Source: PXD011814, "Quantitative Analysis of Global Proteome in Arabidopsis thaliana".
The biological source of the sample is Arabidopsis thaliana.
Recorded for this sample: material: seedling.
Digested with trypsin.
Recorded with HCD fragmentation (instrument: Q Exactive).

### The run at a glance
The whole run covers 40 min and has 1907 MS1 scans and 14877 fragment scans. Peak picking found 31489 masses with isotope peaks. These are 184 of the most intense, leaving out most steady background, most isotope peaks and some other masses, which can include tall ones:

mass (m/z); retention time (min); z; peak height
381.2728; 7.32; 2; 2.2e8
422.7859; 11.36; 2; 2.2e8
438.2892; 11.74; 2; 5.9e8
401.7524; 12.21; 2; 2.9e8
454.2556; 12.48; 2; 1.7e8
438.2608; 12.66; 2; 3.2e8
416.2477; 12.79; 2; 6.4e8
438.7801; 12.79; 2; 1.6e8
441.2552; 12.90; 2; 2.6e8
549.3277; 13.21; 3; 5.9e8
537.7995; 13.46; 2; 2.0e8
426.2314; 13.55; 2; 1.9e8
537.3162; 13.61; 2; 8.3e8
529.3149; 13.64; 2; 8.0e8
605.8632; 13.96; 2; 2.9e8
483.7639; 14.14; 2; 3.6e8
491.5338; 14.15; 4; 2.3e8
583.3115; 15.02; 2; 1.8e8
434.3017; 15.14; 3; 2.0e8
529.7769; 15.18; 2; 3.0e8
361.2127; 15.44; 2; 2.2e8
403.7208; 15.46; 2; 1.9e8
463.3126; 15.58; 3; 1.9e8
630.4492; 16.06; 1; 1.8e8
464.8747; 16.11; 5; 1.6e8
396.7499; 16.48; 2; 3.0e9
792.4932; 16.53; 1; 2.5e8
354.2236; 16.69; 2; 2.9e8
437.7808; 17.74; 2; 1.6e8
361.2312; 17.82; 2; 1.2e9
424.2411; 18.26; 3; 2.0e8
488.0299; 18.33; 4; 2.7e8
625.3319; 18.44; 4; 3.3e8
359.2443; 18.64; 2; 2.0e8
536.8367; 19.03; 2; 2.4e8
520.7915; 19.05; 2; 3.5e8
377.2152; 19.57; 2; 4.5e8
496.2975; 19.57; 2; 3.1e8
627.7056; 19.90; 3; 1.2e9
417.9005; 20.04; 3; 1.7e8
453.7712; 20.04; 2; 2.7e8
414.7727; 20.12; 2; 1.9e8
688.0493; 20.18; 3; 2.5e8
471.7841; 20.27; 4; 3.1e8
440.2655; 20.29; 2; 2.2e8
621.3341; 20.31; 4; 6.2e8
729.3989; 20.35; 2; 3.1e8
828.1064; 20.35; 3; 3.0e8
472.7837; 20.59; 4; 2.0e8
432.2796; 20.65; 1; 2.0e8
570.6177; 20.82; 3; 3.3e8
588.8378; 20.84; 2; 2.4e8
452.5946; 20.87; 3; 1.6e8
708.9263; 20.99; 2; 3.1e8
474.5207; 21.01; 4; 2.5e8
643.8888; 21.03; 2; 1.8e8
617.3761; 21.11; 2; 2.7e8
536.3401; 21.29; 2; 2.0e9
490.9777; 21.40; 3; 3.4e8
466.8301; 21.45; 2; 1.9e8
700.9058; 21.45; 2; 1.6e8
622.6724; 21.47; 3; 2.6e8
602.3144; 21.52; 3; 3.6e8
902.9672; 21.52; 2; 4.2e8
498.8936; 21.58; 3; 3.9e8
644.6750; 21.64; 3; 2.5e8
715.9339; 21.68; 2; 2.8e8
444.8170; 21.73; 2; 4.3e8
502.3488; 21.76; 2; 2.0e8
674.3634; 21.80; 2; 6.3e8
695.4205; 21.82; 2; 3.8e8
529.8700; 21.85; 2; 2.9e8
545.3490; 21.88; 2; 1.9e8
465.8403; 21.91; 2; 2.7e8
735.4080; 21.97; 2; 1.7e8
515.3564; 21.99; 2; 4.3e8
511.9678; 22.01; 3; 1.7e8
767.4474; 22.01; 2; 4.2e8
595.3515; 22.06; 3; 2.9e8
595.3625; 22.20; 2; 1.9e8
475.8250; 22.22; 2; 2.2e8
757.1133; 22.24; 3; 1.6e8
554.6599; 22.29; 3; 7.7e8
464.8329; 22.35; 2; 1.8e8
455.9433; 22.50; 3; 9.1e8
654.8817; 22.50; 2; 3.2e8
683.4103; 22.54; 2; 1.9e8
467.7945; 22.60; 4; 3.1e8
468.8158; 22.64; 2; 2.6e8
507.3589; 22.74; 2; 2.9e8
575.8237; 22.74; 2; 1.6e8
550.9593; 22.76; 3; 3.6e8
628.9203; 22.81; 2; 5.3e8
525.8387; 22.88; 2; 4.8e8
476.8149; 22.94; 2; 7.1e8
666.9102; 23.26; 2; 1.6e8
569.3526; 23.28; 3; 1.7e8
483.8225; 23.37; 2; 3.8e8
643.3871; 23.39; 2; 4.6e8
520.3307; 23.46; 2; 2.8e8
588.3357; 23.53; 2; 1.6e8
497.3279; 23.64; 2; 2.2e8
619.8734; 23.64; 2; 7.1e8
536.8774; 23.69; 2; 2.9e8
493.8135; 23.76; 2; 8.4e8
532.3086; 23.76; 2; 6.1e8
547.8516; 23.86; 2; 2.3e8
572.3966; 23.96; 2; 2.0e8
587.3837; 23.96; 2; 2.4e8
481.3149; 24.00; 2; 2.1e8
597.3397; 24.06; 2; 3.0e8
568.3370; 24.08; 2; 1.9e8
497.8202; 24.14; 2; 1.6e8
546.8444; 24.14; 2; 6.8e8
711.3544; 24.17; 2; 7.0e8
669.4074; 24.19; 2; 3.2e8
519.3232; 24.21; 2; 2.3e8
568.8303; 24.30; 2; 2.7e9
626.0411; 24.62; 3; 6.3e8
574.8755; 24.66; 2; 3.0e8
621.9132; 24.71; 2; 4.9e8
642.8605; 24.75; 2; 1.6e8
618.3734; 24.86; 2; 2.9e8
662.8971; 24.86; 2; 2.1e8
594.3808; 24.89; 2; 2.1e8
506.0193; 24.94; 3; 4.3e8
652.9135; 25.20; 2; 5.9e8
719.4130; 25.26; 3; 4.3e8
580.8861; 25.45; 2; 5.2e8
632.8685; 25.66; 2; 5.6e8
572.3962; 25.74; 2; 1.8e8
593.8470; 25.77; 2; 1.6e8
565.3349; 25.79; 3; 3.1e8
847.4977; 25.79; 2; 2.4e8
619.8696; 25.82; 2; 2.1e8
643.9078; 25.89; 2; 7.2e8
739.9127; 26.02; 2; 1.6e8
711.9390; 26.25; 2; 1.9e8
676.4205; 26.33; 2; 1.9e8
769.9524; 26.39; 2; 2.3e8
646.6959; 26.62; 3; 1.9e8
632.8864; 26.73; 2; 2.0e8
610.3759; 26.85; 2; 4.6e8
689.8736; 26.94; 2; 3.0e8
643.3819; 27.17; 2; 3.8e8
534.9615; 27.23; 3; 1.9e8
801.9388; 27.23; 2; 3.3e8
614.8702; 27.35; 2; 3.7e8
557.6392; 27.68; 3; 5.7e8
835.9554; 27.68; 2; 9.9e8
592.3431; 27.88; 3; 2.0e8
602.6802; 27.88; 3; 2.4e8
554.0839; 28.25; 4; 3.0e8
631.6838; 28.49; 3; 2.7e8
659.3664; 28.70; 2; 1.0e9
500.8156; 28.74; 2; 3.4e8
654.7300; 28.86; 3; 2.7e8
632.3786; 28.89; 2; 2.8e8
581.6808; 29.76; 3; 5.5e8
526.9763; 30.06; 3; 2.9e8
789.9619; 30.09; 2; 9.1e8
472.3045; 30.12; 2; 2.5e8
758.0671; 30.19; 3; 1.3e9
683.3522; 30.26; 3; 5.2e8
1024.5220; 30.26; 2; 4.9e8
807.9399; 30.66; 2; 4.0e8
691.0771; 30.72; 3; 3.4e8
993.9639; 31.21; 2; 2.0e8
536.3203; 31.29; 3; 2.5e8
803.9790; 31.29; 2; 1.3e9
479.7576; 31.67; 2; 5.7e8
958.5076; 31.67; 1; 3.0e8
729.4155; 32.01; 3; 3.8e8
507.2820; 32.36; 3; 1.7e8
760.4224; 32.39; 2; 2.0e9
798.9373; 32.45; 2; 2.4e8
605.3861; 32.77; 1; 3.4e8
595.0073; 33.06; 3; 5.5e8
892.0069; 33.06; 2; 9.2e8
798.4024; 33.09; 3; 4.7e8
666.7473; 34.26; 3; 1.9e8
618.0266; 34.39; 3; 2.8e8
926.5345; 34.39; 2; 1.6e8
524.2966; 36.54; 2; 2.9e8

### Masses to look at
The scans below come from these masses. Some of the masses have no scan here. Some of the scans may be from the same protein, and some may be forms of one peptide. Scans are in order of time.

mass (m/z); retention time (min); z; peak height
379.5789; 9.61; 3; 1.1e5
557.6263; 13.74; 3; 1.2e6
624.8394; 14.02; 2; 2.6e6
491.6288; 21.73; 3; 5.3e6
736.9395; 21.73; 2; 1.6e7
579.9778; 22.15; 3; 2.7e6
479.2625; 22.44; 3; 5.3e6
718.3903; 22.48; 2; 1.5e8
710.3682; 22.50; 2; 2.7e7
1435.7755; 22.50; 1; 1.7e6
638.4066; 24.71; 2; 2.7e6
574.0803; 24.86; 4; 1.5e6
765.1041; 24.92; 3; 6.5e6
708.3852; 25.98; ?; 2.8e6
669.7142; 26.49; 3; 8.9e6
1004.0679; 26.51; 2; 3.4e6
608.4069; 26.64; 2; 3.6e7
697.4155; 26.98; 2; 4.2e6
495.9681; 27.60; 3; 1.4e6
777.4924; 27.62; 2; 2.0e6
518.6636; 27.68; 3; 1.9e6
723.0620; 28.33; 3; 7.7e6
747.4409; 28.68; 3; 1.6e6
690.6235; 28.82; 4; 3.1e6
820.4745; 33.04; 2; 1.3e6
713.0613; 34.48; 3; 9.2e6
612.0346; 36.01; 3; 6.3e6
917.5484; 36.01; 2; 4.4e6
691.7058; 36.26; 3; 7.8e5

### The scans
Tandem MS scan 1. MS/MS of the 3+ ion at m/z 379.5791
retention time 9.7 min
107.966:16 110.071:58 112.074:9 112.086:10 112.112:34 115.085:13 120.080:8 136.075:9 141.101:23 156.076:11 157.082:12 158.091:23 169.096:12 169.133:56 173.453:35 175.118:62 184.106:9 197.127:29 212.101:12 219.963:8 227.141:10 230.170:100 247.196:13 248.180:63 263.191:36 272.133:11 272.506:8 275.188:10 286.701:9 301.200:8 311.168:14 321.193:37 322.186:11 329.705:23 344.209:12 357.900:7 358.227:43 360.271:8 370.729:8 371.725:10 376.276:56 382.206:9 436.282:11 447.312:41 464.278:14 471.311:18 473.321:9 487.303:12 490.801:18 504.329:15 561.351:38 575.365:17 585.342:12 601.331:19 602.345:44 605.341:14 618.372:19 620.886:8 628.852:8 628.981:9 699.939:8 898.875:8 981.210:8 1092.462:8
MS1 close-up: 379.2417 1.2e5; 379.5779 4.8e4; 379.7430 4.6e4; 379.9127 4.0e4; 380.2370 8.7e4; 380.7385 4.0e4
Best match: none found

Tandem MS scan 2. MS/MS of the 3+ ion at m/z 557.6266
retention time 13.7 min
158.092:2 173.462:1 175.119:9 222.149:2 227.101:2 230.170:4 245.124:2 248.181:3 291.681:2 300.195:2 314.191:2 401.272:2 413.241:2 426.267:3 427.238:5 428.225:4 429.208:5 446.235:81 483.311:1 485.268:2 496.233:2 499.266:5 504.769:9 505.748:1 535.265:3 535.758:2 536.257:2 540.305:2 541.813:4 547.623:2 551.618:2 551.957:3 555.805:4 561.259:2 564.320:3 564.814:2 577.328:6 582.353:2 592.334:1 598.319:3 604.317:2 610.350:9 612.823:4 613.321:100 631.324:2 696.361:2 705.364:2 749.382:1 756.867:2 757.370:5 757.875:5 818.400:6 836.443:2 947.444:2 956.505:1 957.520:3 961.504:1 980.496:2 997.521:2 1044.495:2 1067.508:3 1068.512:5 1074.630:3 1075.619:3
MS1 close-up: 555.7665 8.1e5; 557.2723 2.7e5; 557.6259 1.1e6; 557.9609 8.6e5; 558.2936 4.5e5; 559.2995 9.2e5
Best match: [TMT6plex]-GRPSPEGSLDPSSR
Estimated confidence: 99%
Assignments:
613.32 → b10²⁺
446.24 → y4
175.12 → y1
610.35 → b4-NH3
818.40 → y8
427.24 → b6²⁺
499.27 → b8²⁺
429.21 → y4-NH3
230.17 → intact tag
428.23 → y4-H2O
555.81 → b9²⁺
426.27 → b2-NH3
551.96 → parent-NH3³⁺
1044.50 → y10
245.12 → y2-NH3
604.32 → b10-H2O²⁺
158.09 → y1-NH3
705.36 → b12²⁺
836.44 → b6-NH3
561.26 → y5
696.36 → b12-H2O²⁺
947.44 → y9
314.19 → b4²⁺
551.62 → parent-H2O³⁺
222.15 → b2²⁺
227.10 → internal PE
980.50 → b8-NH3
997.52 → b8

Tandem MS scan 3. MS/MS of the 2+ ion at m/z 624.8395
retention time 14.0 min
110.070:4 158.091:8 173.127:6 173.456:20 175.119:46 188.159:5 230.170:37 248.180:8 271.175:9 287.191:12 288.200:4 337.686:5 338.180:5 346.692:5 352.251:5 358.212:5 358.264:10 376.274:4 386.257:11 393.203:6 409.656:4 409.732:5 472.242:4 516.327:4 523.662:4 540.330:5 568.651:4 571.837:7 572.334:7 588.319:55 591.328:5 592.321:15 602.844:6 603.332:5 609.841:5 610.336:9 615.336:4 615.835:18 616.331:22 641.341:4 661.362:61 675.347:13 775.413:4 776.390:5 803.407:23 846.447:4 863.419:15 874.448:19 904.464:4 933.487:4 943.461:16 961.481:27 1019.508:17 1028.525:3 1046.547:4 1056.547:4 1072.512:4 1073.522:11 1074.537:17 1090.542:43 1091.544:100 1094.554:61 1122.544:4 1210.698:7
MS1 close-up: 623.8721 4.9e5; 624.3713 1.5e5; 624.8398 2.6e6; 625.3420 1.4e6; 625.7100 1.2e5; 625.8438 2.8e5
Best match: [TMT6plex]-GVSDSQASIR
Estimated confidence: 99%
Assignments:
661.36 → y6
588.32 → b4
175.12 → y1
230.17 → intact tag
961.48 → b8
803.41 → b6
616.33 → parent-NH3²⁺
874.45 → b7
615.84 → parent-H2O²⁺
943.46 → b8-H2O
863.42 → y8
675.35 → b5
287.19 → b1
386.26 → b2
358.26 → a2
271.18 → y2-NH3
158.09 → y1-NH3
358.21 → y3-NH3
776.39 → y7
288.20 → y2
846.45 → a7
775.41 → a6
933.49 → a8
1056.55 → b9-H2O

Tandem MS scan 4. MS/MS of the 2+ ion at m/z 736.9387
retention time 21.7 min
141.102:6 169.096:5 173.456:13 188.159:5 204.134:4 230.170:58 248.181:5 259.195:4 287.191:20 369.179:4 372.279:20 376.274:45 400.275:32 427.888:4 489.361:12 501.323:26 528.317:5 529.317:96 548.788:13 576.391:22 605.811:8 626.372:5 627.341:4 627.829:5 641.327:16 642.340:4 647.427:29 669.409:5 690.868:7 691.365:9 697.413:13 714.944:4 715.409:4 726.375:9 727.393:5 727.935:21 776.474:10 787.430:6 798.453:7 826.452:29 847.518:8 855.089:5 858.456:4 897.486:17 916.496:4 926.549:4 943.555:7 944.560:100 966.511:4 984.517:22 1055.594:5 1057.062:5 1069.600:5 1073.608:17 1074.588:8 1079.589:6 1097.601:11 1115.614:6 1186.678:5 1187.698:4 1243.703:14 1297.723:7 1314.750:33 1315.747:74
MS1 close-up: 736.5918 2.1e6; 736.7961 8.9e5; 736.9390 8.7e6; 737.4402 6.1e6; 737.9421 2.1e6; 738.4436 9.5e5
Best match: [TMT6plex]-GLEPAEASIK[TMT6plex]
Estimated confidence: 99%
Assignments:
944.56 → y7
529.32 → b3
230.17 → intact tag
376.27 → y1
400.28 → b2
826.45 → b6
647.43 → y4
501.32 → a3
984.52 → b8
576.39 → y3
727.94 → parent-H2O²⁺
287.19 → b1
372.28 → a2
897.49 → b7
1073.61 → y8
697.41 → b5
489.36 → y2
1097.60 → b9
776.47 → y5
798.45 → a6
141.10 → internal PA-CO
1079.59 → b9-H2O
669.41 → a5
1055.59 → y8-H2O
626.37 → b4
169.10 → internal PA
1069.60 → a9
1186.68 → y9
259.20 → a1
966.51 → b8-H2O
926.55 → y7-H2O
369.18 → internal PAEA

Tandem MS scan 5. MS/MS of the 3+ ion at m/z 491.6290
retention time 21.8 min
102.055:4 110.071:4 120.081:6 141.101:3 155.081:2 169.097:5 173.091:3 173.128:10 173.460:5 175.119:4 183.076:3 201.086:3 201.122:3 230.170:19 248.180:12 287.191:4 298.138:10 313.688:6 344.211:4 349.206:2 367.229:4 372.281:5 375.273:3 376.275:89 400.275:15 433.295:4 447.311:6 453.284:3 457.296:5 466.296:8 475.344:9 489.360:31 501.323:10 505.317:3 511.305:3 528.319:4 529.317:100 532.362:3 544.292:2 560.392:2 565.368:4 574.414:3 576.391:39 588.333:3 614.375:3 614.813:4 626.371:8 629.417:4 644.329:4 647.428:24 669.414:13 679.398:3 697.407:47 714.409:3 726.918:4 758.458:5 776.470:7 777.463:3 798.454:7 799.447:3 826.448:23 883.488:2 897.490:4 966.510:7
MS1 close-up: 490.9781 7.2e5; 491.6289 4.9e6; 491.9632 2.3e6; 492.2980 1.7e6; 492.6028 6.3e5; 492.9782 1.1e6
Same neutral mass as scan 4, at another charge and at about the same time. The peaks in common include scan 4's b5, b6, b7, y1, y2, y3, y4 and y5.
Best match: [TMT6plex]-GLEPAEASIK[TMT6plex]
Estimated confidence: 99%
Assignments:
529.32 → b3
376.28 → y1
697.41 → b5
576.39 → y3
489.36 → y2
647.43 → y4
826.45 → b6
230.17 → intact tag
400.28 → b2
669.41 → a5
173.13 → internal SI-CO
298.14 → internal EPA
501.32 → a3
626.37 → b4
798.45 → a6
776.47 → y5
966.51 → b8-H2O
372.28 → a2
169.10 → internal PA
758.46 → y5-H2O
102.06 → E immonium
287.19 → b1
897.49 → b7
629.42 → y4-H2O
201.09 → internal AE
141.10 → internal PA-CO
679.40 → b5-H2O
511.31 → b3-H2O
183.08 → internal AE-H2O
201.12 → internal SI
173.09 → internal AE-CO

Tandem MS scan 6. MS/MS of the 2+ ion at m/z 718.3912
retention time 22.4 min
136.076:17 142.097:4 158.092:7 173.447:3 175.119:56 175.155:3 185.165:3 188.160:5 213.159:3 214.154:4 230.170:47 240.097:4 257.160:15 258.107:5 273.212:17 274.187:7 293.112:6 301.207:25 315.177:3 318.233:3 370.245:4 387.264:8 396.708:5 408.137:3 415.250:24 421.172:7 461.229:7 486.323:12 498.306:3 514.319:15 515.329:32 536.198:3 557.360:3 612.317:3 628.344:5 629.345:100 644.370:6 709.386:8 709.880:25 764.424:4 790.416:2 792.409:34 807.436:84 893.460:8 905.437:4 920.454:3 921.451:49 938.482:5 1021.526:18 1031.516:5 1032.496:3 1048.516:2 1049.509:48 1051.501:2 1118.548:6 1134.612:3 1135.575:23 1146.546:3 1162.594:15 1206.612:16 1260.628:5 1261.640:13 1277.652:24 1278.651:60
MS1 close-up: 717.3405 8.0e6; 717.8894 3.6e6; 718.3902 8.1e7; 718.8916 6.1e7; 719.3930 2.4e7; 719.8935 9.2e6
Best match: [TMT6plex]-ANVDYEQIVR
Estimated confidence: 99%
Assignments:
629.35 → b4
807.44 → y6
175.12 → y1
921.45 → b6
1049.51 → b7
230.17 → intact tag
792.41 → b5
515.33 → y4
709.88 → parent-NH3²⁺
301.21 → b1
415.25 → b2
1135.58 → y9
1021.53 → y8
136.08 → Y immonium
273.21 → a1
514.32 → b3
1162.59 → b8
257.16 → y2-NH3
486.32 → a3
709.39 → parent-H2O²⁺
893.46 → a6
421.17 → internal YEQ
158.09 → y1-NH3
274.19 → y2
293.11 → internal YE
644.37 → y5
1118.55 → y9-NH3
258.11 → internal EQ
905.44 → y7-NH3
370.25 → y3-NH3
240.10 → internal EQ-H2O
498.31 → y4-NH3
612.32 → b4-NH3
213.16 → internal IV
536.20 → internal DYEQ
408.14 → internal DYE
185.17 → internal IV-CO
790.42 → y6-NH3

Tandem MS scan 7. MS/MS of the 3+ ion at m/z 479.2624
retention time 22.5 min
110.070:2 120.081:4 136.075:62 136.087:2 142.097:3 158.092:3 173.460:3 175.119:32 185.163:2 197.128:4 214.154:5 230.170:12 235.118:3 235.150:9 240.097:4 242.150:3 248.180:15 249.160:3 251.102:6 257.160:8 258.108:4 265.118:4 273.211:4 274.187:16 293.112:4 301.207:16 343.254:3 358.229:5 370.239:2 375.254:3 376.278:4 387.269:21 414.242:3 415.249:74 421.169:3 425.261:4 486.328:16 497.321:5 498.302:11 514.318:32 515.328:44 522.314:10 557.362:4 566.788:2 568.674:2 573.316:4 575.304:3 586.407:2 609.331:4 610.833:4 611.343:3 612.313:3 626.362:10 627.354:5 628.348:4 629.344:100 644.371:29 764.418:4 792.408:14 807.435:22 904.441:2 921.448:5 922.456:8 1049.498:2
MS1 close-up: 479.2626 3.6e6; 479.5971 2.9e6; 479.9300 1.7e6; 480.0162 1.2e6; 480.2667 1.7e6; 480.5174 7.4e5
The same neutral mass as scan 6, at another charge and at about the same time. The peaks in common include scan 6's b5, b6, b7, y1, y2, y4, y5 and y6.
Best match: [TMT6plex]-ANVDYEQIVR
Estimated confidence: 99%
Assignments:
629.34 → b4
415.25 → b2
136.08 → Y immonium
515.33 → y4
514.32 → b3
175.12 → y1
644.37 → y5
807.44 → y6
387.27 → y3
301.21 → b1
274.19 → y2
486.33 → a3
792.41 → b5
230.17 → intact tag
498.30 → y4-NH3
626.36 → y5-H2O
257.16 → y2-NH3
922.46 → y7
921.45 → b6
497.32 → y4-H2O
214.15 → internal QI-CO
258.11 → internal EQ
240.10 → internal EQ-H2O
293.11 → internal YE
273.21 → a1
265.12 → internal YE-CO
421.17 → internal YEQ
158.09 → y1-NH3
612.31 → b4-NH3
242.15 → internal QI
1049.50 → b7

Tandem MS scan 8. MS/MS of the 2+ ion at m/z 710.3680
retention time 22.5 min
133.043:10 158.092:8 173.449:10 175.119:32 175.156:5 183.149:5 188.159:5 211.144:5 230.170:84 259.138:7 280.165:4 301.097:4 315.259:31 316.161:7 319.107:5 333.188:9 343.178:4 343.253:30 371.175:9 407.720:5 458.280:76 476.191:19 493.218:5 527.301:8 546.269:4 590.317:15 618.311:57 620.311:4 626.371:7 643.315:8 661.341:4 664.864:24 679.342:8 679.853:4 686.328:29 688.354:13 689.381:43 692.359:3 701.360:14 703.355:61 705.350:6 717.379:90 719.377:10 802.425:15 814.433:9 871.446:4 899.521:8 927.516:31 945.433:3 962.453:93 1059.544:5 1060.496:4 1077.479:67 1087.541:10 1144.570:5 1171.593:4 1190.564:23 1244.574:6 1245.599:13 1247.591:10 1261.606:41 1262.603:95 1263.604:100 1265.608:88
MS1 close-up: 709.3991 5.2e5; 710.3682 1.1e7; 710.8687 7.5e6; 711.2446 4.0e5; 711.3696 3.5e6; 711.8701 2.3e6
Best match: [TMT6plex]-IDC[Carbamidomethyl]VPLC[Carbamidomethyl]GTR
Estimated confidence: 99%
Assignments:
962.45 → y8
717.38 → b4
230.17 → intact tag
458.28 → b2
1077.48 → y9
703.36 → y6
618.31 → b3
689.38 → a4
175.12 → y1
315.26 → a1
927.52 → b6
343.25 → b1
686.33 → y6-NH3
476.19 → y4-NH3
802.43 → y7
590.32 → a3
701.36 → parent-H2O²⁺
1087.54 → b7
133.04 → C(cam) immonium
371.18 → internal PLC[Carbamidomethyl]
814.43 → b5
333.19 → y3
158.09 → y1-NH3
899.52 → a6
316.16 → y3-NH3
259.14 → y2-NH3
1144.57 → b8
183.15 → internal PL-CO
211.14 → internal PL
493.22 → y4
319.11 → internal C[Carbamidomethyl]GT
343.18 → y6-H2O²⁺
301.10 → internal C[Carbamidomethyl]GT-H2O
945.43 → y8-NH3

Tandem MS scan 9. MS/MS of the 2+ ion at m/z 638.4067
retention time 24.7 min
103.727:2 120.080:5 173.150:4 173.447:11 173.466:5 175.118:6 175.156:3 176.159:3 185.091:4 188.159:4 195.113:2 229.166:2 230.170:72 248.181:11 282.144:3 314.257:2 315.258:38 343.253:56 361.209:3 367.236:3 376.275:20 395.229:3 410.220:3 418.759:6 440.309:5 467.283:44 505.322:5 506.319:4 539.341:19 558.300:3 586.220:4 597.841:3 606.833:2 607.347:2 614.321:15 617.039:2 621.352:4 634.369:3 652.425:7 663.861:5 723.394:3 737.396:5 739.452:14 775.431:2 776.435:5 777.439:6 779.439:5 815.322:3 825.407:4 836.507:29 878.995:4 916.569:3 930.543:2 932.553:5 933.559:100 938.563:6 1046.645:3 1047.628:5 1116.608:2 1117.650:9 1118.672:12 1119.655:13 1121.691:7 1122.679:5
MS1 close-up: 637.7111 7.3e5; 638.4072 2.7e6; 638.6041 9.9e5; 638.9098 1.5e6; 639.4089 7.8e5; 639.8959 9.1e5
Best match: [TMT6plex]-LPPSIYK[TMT6plex]
Estimated confidence: 90%
Assignments:
933.56 → y6
230.17 → intact tag
343.25 → b1
467.28 → y6²⁺
315.26 → a1
836.51 → y5
376.28 → y1
539.34 → y2
739.45 → y4
652.43 → y3
418.76 → y5²⁺
440.31 → b2
185.09 → internal PS
395.23 → internal PPSI
282.14 → internal PPS
195.11 → internal PP

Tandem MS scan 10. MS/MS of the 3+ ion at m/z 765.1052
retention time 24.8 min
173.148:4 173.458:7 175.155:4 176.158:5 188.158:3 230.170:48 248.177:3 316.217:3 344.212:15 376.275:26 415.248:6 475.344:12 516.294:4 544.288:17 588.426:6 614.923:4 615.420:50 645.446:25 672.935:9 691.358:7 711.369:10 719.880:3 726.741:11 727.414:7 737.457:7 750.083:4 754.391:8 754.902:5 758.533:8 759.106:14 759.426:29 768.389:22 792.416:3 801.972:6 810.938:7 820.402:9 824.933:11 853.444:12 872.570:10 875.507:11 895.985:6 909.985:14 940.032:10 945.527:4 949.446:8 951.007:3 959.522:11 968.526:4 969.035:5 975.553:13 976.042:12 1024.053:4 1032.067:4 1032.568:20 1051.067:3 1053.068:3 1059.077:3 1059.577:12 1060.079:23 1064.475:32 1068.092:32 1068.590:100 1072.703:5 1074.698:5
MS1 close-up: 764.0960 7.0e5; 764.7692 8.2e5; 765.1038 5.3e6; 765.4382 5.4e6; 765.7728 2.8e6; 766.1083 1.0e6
Best match: [TMT6plex]-NAEFEEDK[TMT6plex]NLGLVK[TMT6plex]
Estimated confidence: 99%
Assignments:
615.42 → y7²⁺
230.17 → intact tag
1064.48 → b7
759.43 → parent-NH3³⁺
376.28 → y1
645.45 → y4
768.39 → b9²⁺
544.29 → b3
344.21 → b1
909.99 → b12²⁺
759.11 → parent-H2O³⁺
975.55 → y13²⁺
853.44 → b11²⁺
475.34 → y2
875.51 → y11²⁺
959.52 → b13²⁺
824.93 → b10²⁺
872.57 → y6
940.03 → y12²⁺
711.37 → b8²⁺
820.40 → b5
672.94 → y8²⁺
758.53 → y5
949.45 → b6
691.36 → b4
737.46 → y9²⁺
415.25 → b2
588.43 → y3
801.97 → y10²⁺
516.29 → a3
951.01 → b13-NH3²⁺
316.22 → a1

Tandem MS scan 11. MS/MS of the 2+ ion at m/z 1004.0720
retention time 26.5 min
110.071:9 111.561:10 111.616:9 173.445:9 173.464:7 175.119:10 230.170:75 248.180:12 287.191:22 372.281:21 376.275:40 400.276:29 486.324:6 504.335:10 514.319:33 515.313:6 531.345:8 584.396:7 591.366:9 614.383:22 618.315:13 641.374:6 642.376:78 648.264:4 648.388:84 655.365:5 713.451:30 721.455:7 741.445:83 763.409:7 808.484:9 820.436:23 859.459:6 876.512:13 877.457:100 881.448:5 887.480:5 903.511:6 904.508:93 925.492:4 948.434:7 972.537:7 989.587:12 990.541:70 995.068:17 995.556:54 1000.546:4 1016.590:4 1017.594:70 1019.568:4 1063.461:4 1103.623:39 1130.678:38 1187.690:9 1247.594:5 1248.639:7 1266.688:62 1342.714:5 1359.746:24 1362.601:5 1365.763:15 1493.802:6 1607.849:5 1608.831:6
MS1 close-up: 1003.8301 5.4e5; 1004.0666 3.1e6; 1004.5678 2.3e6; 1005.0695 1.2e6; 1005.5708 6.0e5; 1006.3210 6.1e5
Best match: [TMT6plex]-GINQVYIIGGDGSQK[TMT6plex]
Estimated confidence: 90%
Assignments:
877.46 → y7
904.51 → b6
648.39 → y4
741.45 → b5
642.38 → b4
230.17 → intact tag
1017.59 → b7
990.54 → y8
1266.69 → y10
995.56 → parent-NH3²⁺
376.28 → y1
1103.62 → y9
1130.68 → b8
514.32 → b3
713.45 → a5
400.28 → b2
1359.75 → b11
820.44 → y6
614.38 → a4
287.19 → b1
372.28 → a2
995.07 → parent-H2O²⁺
1365.76 → y11
876.51 → a6
504.34 → y2
1187.69 → b9
591.37 → y3
972.54 → y8-H2O
763.41 → y5
486.32 → a3
1493.80 → y12
1342.71 → b11-NH3
887.48 → b6-NH3
1607.85 → y13

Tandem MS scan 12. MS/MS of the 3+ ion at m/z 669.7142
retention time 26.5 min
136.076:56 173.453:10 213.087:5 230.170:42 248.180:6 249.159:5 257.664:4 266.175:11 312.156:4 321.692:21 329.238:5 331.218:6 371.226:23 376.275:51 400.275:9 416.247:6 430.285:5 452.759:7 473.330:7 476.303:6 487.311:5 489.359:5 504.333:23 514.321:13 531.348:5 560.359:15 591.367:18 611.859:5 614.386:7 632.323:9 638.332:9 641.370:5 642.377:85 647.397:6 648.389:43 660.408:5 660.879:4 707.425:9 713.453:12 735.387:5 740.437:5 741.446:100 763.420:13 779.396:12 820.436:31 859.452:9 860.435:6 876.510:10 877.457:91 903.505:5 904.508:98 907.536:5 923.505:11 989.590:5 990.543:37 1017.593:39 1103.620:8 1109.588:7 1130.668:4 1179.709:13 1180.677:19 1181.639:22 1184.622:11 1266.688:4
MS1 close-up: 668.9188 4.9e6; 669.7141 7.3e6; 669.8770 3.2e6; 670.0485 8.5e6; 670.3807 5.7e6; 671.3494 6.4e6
Same neutral mass as scan 11, at another charge and at about the same time. Shared peaks include that scan's y3, y4, y5, y6, y7, y8, y9 and y10.
Best match: [TMT6plex]-GINQVYIIGGDGSQK[TMT6plex]
Estimated confidence: 99%
Assignments:
741.45 → b5
904.51 → b6
877.46 → y7
642.38 → b4
136.08 → Y immonium
376.28 → y1
648.39 → y4
230.17 → intact tag
1017.59 → b7
990.54 → y8
820.44 → y6
504.33 → y2
591.37 → y3
514.32 → b3
763.42 → y5
713.45 → a5
876.51 → a6
400.28 → b2
859.45 → y7-H2O
1103.62 → y9
614.39 → a4
860.44 → y7-NH3
487.31 → y2-NH3
1130.67 → b8
1266.69 → y10

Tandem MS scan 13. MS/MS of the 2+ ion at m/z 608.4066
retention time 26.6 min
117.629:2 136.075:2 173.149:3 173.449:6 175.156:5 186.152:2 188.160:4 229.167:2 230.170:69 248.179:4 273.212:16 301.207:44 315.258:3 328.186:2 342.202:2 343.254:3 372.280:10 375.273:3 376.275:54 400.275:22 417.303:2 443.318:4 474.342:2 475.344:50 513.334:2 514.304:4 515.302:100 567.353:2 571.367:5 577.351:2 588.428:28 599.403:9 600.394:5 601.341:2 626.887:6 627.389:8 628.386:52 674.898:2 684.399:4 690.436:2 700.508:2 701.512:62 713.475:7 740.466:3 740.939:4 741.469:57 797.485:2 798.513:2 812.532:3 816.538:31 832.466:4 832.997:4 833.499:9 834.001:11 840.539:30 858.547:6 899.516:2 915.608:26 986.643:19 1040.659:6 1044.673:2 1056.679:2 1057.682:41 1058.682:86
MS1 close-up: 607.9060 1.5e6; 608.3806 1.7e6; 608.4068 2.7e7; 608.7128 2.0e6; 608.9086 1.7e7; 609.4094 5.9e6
Best match: [TMT6plex]-AVDLIVK[TMT6plex]
Estimated confidence: 80%
Next best: [TMT6plex]-AVDILVK[TMT6plex], probability 20%
I/L variants: identical fragment masses.
Assignments for the first candidate:
515.30 → b3
230.17 → intact tag
701.51 → y4
741.47 → b5
376.28 → y1
628.39 → b4
475.34 → y2
301.21 → b1
816.54 → y5
840.54 → b6
588.43 → y3
915.61 → y6
400.28 → b2
273.21 → a1
372.28 → a2
599.40 → parent-H2O²⁺
713.48 → a5
600.39 → a4
328.19 → internal VDL
342.20 → internal DLI

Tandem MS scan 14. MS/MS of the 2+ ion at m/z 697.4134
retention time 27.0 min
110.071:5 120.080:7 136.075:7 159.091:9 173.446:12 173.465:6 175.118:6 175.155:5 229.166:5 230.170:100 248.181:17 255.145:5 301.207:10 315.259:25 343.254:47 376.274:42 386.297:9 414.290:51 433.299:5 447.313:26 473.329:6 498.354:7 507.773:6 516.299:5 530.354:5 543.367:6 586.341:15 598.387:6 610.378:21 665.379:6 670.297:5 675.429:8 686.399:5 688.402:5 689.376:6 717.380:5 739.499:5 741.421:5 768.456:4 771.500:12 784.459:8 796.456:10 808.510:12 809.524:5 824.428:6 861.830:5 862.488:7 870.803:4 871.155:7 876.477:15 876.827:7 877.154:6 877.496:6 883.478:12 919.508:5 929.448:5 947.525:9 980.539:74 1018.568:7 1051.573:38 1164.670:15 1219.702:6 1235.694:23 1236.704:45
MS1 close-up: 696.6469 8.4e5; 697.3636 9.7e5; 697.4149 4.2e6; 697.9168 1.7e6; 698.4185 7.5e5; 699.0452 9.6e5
Best match: [TMT6plex]-IAPSWYAK[TMT6plex]
Estimated confidence: 99%
Assignments:
230.17 → intact tag
980.54 → y6
414.29 → b2
343.25 → b1
376.27 → y1
1051.57 → y7
447.31 → y2
315.26 → a1
610.38 → y3
883.48 → y5
796.46 → y4
159.09 → W immonium
947.53 → b6
386.30 → a2
784.46 → b5
1018.57 → b7
136.08 → Y immonium
598.39 → b4
688.40 → parent-H2O²⁺

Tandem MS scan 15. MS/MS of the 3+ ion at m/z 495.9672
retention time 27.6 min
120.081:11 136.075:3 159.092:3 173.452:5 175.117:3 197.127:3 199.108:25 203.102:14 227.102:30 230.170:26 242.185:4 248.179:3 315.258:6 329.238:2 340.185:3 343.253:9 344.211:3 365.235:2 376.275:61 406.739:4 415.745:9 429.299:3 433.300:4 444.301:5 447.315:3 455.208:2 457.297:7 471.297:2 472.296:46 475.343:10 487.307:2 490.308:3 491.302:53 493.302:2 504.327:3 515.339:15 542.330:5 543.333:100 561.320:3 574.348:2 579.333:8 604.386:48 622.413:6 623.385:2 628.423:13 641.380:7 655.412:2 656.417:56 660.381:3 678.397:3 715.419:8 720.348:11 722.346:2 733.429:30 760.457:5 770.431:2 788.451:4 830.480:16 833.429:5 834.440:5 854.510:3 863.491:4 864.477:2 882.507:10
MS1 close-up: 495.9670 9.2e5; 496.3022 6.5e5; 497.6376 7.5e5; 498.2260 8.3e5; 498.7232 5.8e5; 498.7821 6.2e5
Best match: [TMT6plex]-IEAIPQ[Deamidated]IDK[TMT6plex]
Estimated confidence: 99%
Assignments:
543.33 → b3
376.28 → y1
656.42 → b4
491.30 → y2
604.39 → y3
472.30 → b2
733.43 → y4
227.10 → internal PQ[Deamidated]
230.17 → intact tag
199.11 → internal PQ[Deamidated]-CO
830.48 → y5
515.34 → a3
628.42 → a4
882.51 → b6
343.25 → b1
415.75 → y5²⁺
715.42 → y4-H2O
315.26 → a1
444.30 → a2
406.74 → y5-H2O²⁺
340.19 → internal IPQ[Deamidated]

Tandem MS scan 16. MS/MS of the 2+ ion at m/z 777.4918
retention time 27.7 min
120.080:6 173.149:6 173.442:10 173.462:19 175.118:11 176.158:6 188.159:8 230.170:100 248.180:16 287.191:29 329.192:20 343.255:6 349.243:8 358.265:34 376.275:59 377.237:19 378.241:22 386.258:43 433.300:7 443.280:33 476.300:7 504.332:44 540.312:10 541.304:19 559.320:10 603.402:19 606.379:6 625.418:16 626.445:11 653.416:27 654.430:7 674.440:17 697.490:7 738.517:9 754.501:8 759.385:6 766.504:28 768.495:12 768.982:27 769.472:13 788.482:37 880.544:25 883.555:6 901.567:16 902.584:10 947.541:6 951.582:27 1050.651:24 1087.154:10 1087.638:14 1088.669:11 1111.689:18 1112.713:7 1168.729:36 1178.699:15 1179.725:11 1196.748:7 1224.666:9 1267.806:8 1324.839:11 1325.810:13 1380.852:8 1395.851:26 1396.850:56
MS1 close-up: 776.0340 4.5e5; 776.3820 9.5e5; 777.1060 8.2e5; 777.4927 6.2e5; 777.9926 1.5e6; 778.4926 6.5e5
Best match: [TMT6plex]-GVGPLLNAVQK[TMT6plex]
Estimated confidence: 99%
Assignments:
230.17 → intact tag
376.28 → y1
504.33 → y2
386.26 → b2
788.48 → y5
1168.73 → y9
358.27 → a2
443.28 → b3
287.19 → b1
766.50 → b6
768.98 → parent-NH3²⁺
653.42 → b5
951.58 → b8
880.54 → b7
1050.65 → b9
603.40 → y3
1111.69 → y8
674.44 → y4
901.57 → y6
1178.70 → b10
768.50 → parent-H2O²⁺
1267.81 → y10

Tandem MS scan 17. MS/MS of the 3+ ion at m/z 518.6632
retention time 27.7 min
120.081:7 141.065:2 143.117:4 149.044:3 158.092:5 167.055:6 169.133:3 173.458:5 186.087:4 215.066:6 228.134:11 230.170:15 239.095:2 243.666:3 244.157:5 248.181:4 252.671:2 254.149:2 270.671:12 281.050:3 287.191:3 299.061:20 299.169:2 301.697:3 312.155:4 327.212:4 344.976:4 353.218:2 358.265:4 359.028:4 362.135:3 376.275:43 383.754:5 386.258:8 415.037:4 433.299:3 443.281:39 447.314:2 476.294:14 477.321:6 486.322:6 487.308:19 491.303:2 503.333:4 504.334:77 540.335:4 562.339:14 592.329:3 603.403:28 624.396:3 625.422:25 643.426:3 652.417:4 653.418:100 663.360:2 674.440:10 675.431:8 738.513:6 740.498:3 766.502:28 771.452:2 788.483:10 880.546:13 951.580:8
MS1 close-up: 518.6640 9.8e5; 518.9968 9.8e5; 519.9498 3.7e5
The same neutral mass as scan 16, in a different charge state and at about the same time. The peaks in common include scan 16's b6, b7, b8, y1, y2, y3, y4 and y5.
Best match: [TMT6plex]-GVGPLLNAVQK[TMT6plex]
Estimated confidence: 99%
Assignments:
653.42 → b5
504.33 → y2
376.28 → y1
443.28 → b3
603.40 → y3
766.50 → b6
625.42 → a5
487.31 → y2-NH3
230.17 → intact tag
880.55 → b7
228.13 → internal LN
788.48 → y5
674.44 → y4
386.26 → b2
951.58 → b8
486.32 → y2-H2O
244.16 → y2-NH3²⁺
158.09 → internal NA-CO
186.09 → internal NA
358.27 → a2
540.34 → b4
287.19 → b1
254.15 → internal VGP
252.67 → y2²⁺
771.45 → y5-NH3
299.17 → internal LNA

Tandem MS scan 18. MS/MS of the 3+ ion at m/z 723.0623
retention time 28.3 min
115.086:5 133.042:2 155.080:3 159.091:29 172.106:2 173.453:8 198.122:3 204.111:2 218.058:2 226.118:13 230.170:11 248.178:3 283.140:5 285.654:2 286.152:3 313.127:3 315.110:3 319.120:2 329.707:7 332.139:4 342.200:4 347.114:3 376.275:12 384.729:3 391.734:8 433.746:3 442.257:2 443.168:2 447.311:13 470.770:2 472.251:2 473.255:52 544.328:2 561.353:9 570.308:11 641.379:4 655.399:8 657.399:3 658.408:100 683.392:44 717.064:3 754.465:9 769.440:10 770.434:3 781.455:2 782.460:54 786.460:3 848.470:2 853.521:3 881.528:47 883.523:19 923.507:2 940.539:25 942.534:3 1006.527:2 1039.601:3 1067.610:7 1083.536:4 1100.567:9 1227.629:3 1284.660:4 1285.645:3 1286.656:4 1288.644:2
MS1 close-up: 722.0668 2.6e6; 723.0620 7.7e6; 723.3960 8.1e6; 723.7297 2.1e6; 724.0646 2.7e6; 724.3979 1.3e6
Best match: [TMT6plex]-AGDPIVVWC[Carbamidomethyl]GPQPNAK[TMT6plex]
Estimated confidence: 99%
Assignments:
658.41 → y4
782.46 → b6
473.26 → b3
881.53 → b7
683.39 → b5
159.09 → W immonium
940.54 → y7
883.52 → y6
226.12 → internal PQ
447.31 → y2
376.28 → y1
230.17 → intact tag
570.31 → b4
769.44 → y5-NH3
1100.57 → y8
561.35 → y3
754.47 → a6
655.40 → a5
1067.61 → b8
329.71 → y4²⁺
283.14 → internal GPQ
1284.66 → b10
1286.66 → y9
1083.54 → y8-NH3
641.38 → y4-NH3
155.08 → internal GP
433.75 → y6-NH3²⁺
286.15 → internal VW
1227.63 → b9
786.46 → y5
198.12 → internal PQ-CO
347.11 → internal WC[Carbamidomethyl]
315.11 → internal C[Carbamidomethyl]GP
717.06 → parent-H2O³⁺
443.17 → internal C[Carbamidomethyl]GPQ
218.06 → internal C[Carbamidomethyl]G
133.04 → C(cam) immonium
923.51 → y7-NH3
442.26 → y6²⁺
319.12 → internal WC[Carbamidomethyl]-CO
544.33 → y3-NH3
470.77 → y7²⁺

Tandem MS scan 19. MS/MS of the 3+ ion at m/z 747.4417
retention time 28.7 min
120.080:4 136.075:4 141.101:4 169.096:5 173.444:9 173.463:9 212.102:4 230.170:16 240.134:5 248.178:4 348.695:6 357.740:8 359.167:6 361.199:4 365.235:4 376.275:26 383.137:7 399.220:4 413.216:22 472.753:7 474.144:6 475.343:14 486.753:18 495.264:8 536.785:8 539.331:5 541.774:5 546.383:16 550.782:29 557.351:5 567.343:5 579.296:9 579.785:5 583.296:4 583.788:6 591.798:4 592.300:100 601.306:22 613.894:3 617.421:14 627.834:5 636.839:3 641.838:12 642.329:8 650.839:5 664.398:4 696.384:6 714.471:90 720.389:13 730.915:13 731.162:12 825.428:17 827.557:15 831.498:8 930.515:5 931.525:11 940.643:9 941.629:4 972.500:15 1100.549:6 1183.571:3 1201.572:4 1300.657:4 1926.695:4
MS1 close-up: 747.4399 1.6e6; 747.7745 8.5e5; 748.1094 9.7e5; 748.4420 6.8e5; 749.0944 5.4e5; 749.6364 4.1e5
Best match: [TMT6plex]-LSHEEFQTVILPAAVK[TMT6plex]
Estimated confidence: 99%
Assignments:
592.30 → b8-H2O²⁺
714.47 → y5
550.78 → b7²⁺
376.28 → y1
601.31 → b8²⁺
413.22 → b5²⁺
486.75 → b6²⁺
825.43 → b5
230.17 → intact tag
546.38 → y3
827.56 → y6
972.50 → b6
475.34 → y2
617.42 → y4
641.84 → b9-H2O²⁺
940.64 → y7
357.74 → y5²⁺
642.33 → b9-NH3²⁺
348.70 → b4²⁺
1100.55 → b7
696.38 → b4
240.13 → internal PAA
169.10 → internal PA
541.77 → b7-H2O²⁺
650.84 → b9²⁺
567.34 → b3
120.08 → F immonium
1300.66 → b9
141.10 → internal PA-CO
1183.57 → b8-H2O

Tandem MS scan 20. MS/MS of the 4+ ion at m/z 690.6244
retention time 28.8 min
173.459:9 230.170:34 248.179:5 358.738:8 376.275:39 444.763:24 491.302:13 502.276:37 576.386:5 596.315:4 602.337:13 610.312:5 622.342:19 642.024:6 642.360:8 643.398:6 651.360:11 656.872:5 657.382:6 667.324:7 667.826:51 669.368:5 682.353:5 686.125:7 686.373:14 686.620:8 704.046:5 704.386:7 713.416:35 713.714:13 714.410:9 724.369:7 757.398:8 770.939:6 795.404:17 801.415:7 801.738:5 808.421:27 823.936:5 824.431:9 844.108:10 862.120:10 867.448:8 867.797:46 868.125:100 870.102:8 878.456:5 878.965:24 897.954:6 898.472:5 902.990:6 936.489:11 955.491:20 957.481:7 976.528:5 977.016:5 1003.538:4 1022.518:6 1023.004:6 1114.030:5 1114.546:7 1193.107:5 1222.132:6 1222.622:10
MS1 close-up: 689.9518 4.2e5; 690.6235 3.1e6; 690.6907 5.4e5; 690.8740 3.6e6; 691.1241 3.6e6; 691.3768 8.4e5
Best match: [TMT6plex]-K[TMT6plex]EGDDSEDLK[TMT6plex]FWMDK[TMT6plex]
Estimated confidence: 99%
Assignments:
667.83 → b8²⁺
376.28 → y1
502.28 → b5²⁺
713.42 → y7²⁺
230.17 → intact tag
808.42 → y4
878.97 → y10²⁺
444.76 → b4²⁺
955.49 → y5
622.34 → y3
795.40 → b14³⁺
686.37 → parent-NH3⁴⁺
491.30 → y2
602.34 → b10³⁺
936.49 → y11²⁺
651.36 → b11³⁺
686.62 → parent-NH3⁴⁺ M+1
358.74 → b2²⁺
686.13 → parent-H2O⁴⁺
724.37 → b9²⁺
902.99 → b10²⁺
1022.52 → y13²⁺
770.94 → y8²⁺
976.53 → b11²⁺
656.87 → y6²⁺
610.31 → b7²⁺
1003.54 → b5

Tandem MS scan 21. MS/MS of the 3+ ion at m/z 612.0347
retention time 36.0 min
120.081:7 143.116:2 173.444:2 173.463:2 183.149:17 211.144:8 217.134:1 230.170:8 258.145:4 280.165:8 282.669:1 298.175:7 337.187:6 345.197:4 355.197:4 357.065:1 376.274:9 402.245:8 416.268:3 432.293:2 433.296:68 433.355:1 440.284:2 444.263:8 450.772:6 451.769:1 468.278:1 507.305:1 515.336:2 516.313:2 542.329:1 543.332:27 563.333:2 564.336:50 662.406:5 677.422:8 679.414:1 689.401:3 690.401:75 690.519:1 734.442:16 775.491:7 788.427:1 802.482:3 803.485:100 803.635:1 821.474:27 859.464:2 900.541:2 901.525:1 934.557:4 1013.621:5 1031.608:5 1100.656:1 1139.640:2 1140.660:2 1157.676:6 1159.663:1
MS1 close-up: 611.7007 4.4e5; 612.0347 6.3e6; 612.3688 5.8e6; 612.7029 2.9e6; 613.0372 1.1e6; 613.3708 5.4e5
Best match: [TMT6plex]-DVVFLPISGLMGK[TMT6plex]
Estimated confidence: 99%
Assignments:
803.49 → b5
690.40 → b4
433.30 → y2
564.34 → y3
821.47 → y6
543.33 → b3
183.15 → internal LP-CO
734.44 → y5
376.27 → y1
444.26 → b2
280.17 → internal PIS-H2O
211.14 → internal LP
230.17 → intact tag
677.42 → y4
775.49 → a5
298.18 → internal PIS
120.08 → F immonium
1157.68 → b9
662.41 → a4
1031.61 → y8
1013.62 → b7
934.56 → y7
345.20 → b1
258.15 → internal ISG
355.20 → internal PISG
416.27 → a2
515.34 → a3
900.54 → b6
516.31 → y8²⁺
282.67 → y3²⁺
468.28 → internal PISGL
507.31 → y8-H2O²⁺
1100.66 → b8

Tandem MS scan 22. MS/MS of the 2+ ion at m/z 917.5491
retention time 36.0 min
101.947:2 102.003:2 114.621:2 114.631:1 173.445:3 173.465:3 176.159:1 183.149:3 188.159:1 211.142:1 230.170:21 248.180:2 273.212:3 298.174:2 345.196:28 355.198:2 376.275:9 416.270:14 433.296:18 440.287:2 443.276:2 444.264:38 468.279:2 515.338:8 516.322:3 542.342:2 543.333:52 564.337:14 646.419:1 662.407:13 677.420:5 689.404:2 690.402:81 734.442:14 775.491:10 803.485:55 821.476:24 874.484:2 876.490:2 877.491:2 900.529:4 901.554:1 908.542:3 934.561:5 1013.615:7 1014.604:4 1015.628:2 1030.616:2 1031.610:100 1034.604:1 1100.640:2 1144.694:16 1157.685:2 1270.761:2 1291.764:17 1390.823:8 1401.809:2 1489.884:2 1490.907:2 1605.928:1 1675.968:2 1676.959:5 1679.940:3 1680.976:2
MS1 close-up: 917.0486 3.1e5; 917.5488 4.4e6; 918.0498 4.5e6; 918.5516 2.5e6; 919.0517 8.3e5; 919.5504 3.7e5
Same neutral mass as scan 21, in a different charge state and at about the same time. Shared peaks include that scan's y1, y2, y3, y4, y5, y6, y7 and y8.
Best match: [TMT6plex]-DVVFLPISGLMGK[TMT6plex]
Estimated confidence: 99%
Assignments:
1031.61 → y8
690.40 → b4
803.49 → b5
543.33 → b3
444.26 → b2
345.20 → b1
821.48 → y6
230.17 → intact tag
433.30 → y2
1291.76 → y10
1144.69 → y9
734.44 → y5
416.27 → a2
564.34 → y3
662.41 → a4
775.49 → a5
376.28 → y1
1390.82 → y11
515.34 → a3
1013.62 → b7
934.56 → y7
677.42 → y4
900.53 → b6
183.15 → internal LP-CO
908.54 → parent-H2O²⁺
1270.76 → b10
468.28 → internal PISGL
355.20 → internal PISG
1157.69 → b9
1401.81 → b11
298.17 → internal PIS
211.14 → internal LP

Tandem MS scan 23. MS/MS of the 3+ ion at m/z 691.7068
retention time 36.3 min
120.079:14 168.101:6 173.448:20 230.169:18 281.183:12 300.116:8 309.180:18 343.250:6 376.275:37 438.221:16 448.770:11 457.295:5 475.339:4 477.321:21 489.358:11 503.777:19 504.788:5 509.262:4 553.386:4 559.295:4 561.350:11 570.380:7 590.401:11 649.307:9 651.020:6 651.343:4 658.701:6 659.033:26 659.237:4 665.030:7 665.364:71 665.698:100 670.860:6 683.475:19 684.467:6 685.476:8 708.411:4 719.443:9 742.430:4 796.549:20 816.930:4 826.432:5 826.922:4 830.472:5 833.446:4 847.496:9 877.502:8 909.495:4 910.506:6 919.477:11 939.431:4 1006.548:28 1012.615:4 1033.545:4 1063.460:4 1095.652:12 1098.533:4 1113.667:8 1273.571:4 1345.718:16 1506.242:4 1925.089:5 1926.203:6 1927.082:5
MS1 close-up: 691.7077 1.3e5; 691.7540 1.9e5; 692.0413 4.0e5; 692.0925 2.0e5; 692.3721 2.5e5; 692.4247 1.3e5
Best match: unknown

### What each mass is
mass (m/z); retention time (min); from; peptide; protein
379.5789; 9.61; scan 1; unknown; -
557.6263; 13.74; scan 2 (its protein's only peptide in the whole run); [TMT6plex]-GRPSPEGSLDPSSR; Pollen Ole e 1 allergen and extensin family protein (Q8LEU2) (rests on one peptide)
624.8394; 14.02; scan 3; [TMT6plex]-GVSDSQASIR; ILA
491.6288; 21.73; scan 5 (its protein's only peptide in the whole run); [TMT6plex]-GLEPAEASIK[TMT6plex]; At1g16790 (Q6NQG3) (rests on one peptide)
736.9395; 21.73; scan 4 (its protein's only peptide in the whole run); [TMT6plex]-GLEPAEASIK[TMT6plex]; At1g16790 (Q6NQG3) (rests on one peptide)
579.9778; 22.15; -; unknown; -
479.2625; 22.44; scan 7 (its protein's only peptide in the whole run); [TMT6plex]-ANVDYEQIVR; METK4 (rests on one peptide)
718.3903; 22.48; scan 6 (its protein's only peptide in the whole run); [TMT6plex]-ANVDYEQIVR; METK4 (rests on one peptide)
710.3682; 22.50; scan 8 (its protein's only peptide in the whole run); [TMT6plex]-IDC[Carbamidomethyl]VPLC[Carbamidomethyl]GTR; GASA14 (rests on one peptide)
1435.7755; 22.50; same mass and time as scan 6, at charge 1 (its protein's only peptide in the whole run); [TMT6plex]-ANVDYEQIVR; METK4 (rests on one peptide)
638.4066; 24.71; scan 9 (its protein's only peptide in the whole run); [TMT6plex]-LPPSIYK[TMT6plex]; Putative aspartyl protease (Q8L9B3) (rests on one peptide)
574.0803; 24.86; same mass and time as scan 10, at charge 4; [TMT6plex]-NAEFEEDK[TMT6plex]NLGLVK[TMT6plex]; COP9 signalosome complex subunit 3 (A0A7G2FEI6)
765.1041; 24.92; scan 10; [TMT6plex]-NAEFEEDK[TMT6plex]NLGLVK[TMT6plex]; COP9 signalosome complex subunit 3 (A0A7G2FEI6)
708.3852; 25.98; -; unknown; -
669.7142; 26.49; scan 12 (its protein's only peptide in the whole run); [TMT6plex]-GINQVYIIGGDGSQK[TMT6plex]; PFK1 (rests on one peptide)
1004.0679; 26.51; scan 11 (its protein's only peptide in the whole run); [TMT6plex]-GINQVYIIGGDGSQK[TMT6plex]; PFK1 (rests on one peptide)
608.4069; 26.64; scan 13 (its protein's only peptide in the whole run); [TMT6plex]-AVDLIVK[TMT6plex] (I or L uncertain); IPMS1 (or a close relative) (rests on one peptide)
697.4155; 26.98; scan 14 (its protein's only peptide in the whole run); [TMT6plex]-IAPSWYAK[TMT6plex]; TFIIB1 (rests on one peptide)
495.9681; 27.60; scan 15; [TMT6plex]-IEAIPQ[Deamidated]IDK[TMT6plex]; Glutathione S-transferase class-mu 26 kDa isozyme (P08515)
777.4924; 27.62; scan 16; [TMT6plex]-GVGPLLNAVQK[TMT6plex]; COP9 signalosome complex subunit 3 (A0A7G2FEI6)
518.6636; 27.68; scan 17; [TMT6plex]-GVGPLLNAVQK[TMT6plex]; COP9 signalosome complex subunit 3 (A0A7G2FEI6)
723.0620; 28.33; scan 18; [TMT6plex]-AGDPIVVWC[Carbamidomethyl]GPQPNAK[TMT6plex]; COP9 signalosome complex subunit 3 (A0A7G2FEI6)
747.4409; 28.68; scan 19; [TMT6plex]-LSHEEFQTVILPAAVK[TMT6plex]; ILA
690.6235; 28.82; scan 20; [TMT6plex]-K[TMT6plex]EGDDSEDLK[TMT6plex]FWMDK[TMT6plex]; COP9 signalosome complex subunit 3 (A0A7G2FEI6)
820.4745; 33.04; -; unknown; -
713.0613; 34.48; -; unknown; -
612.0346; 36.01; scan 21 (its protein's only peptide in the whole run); [TMT6plex]-DVVFLPISGLMGK[TMT6plex]; T10O22.4 (Q9LM39) (rests on one peptide)
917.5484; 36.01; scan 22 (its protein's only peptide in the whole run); [TMT6plex]-DVVFLPISGLMGK[TMT6plex]; T10O22.4 (Q9LM39) (rests on one peptide)
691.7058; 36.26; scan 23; unknown; -

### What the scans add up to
- Scans 3 and 19: 2 peptides of Protein ILITYHIA (ILA, F4I893). These scans cover residues 360-375 and 2188-2197 of its 2696 residues.
- Scans 10, 16, 17, 18 and 20: 4 peptides of COP9 signalosome complex subunit 3 (AT9943_LOCUS19111, A0A7G2FEI6). These scans cover residues 125-135, 283-296, 482-496 and 728-743 of its 921 residues.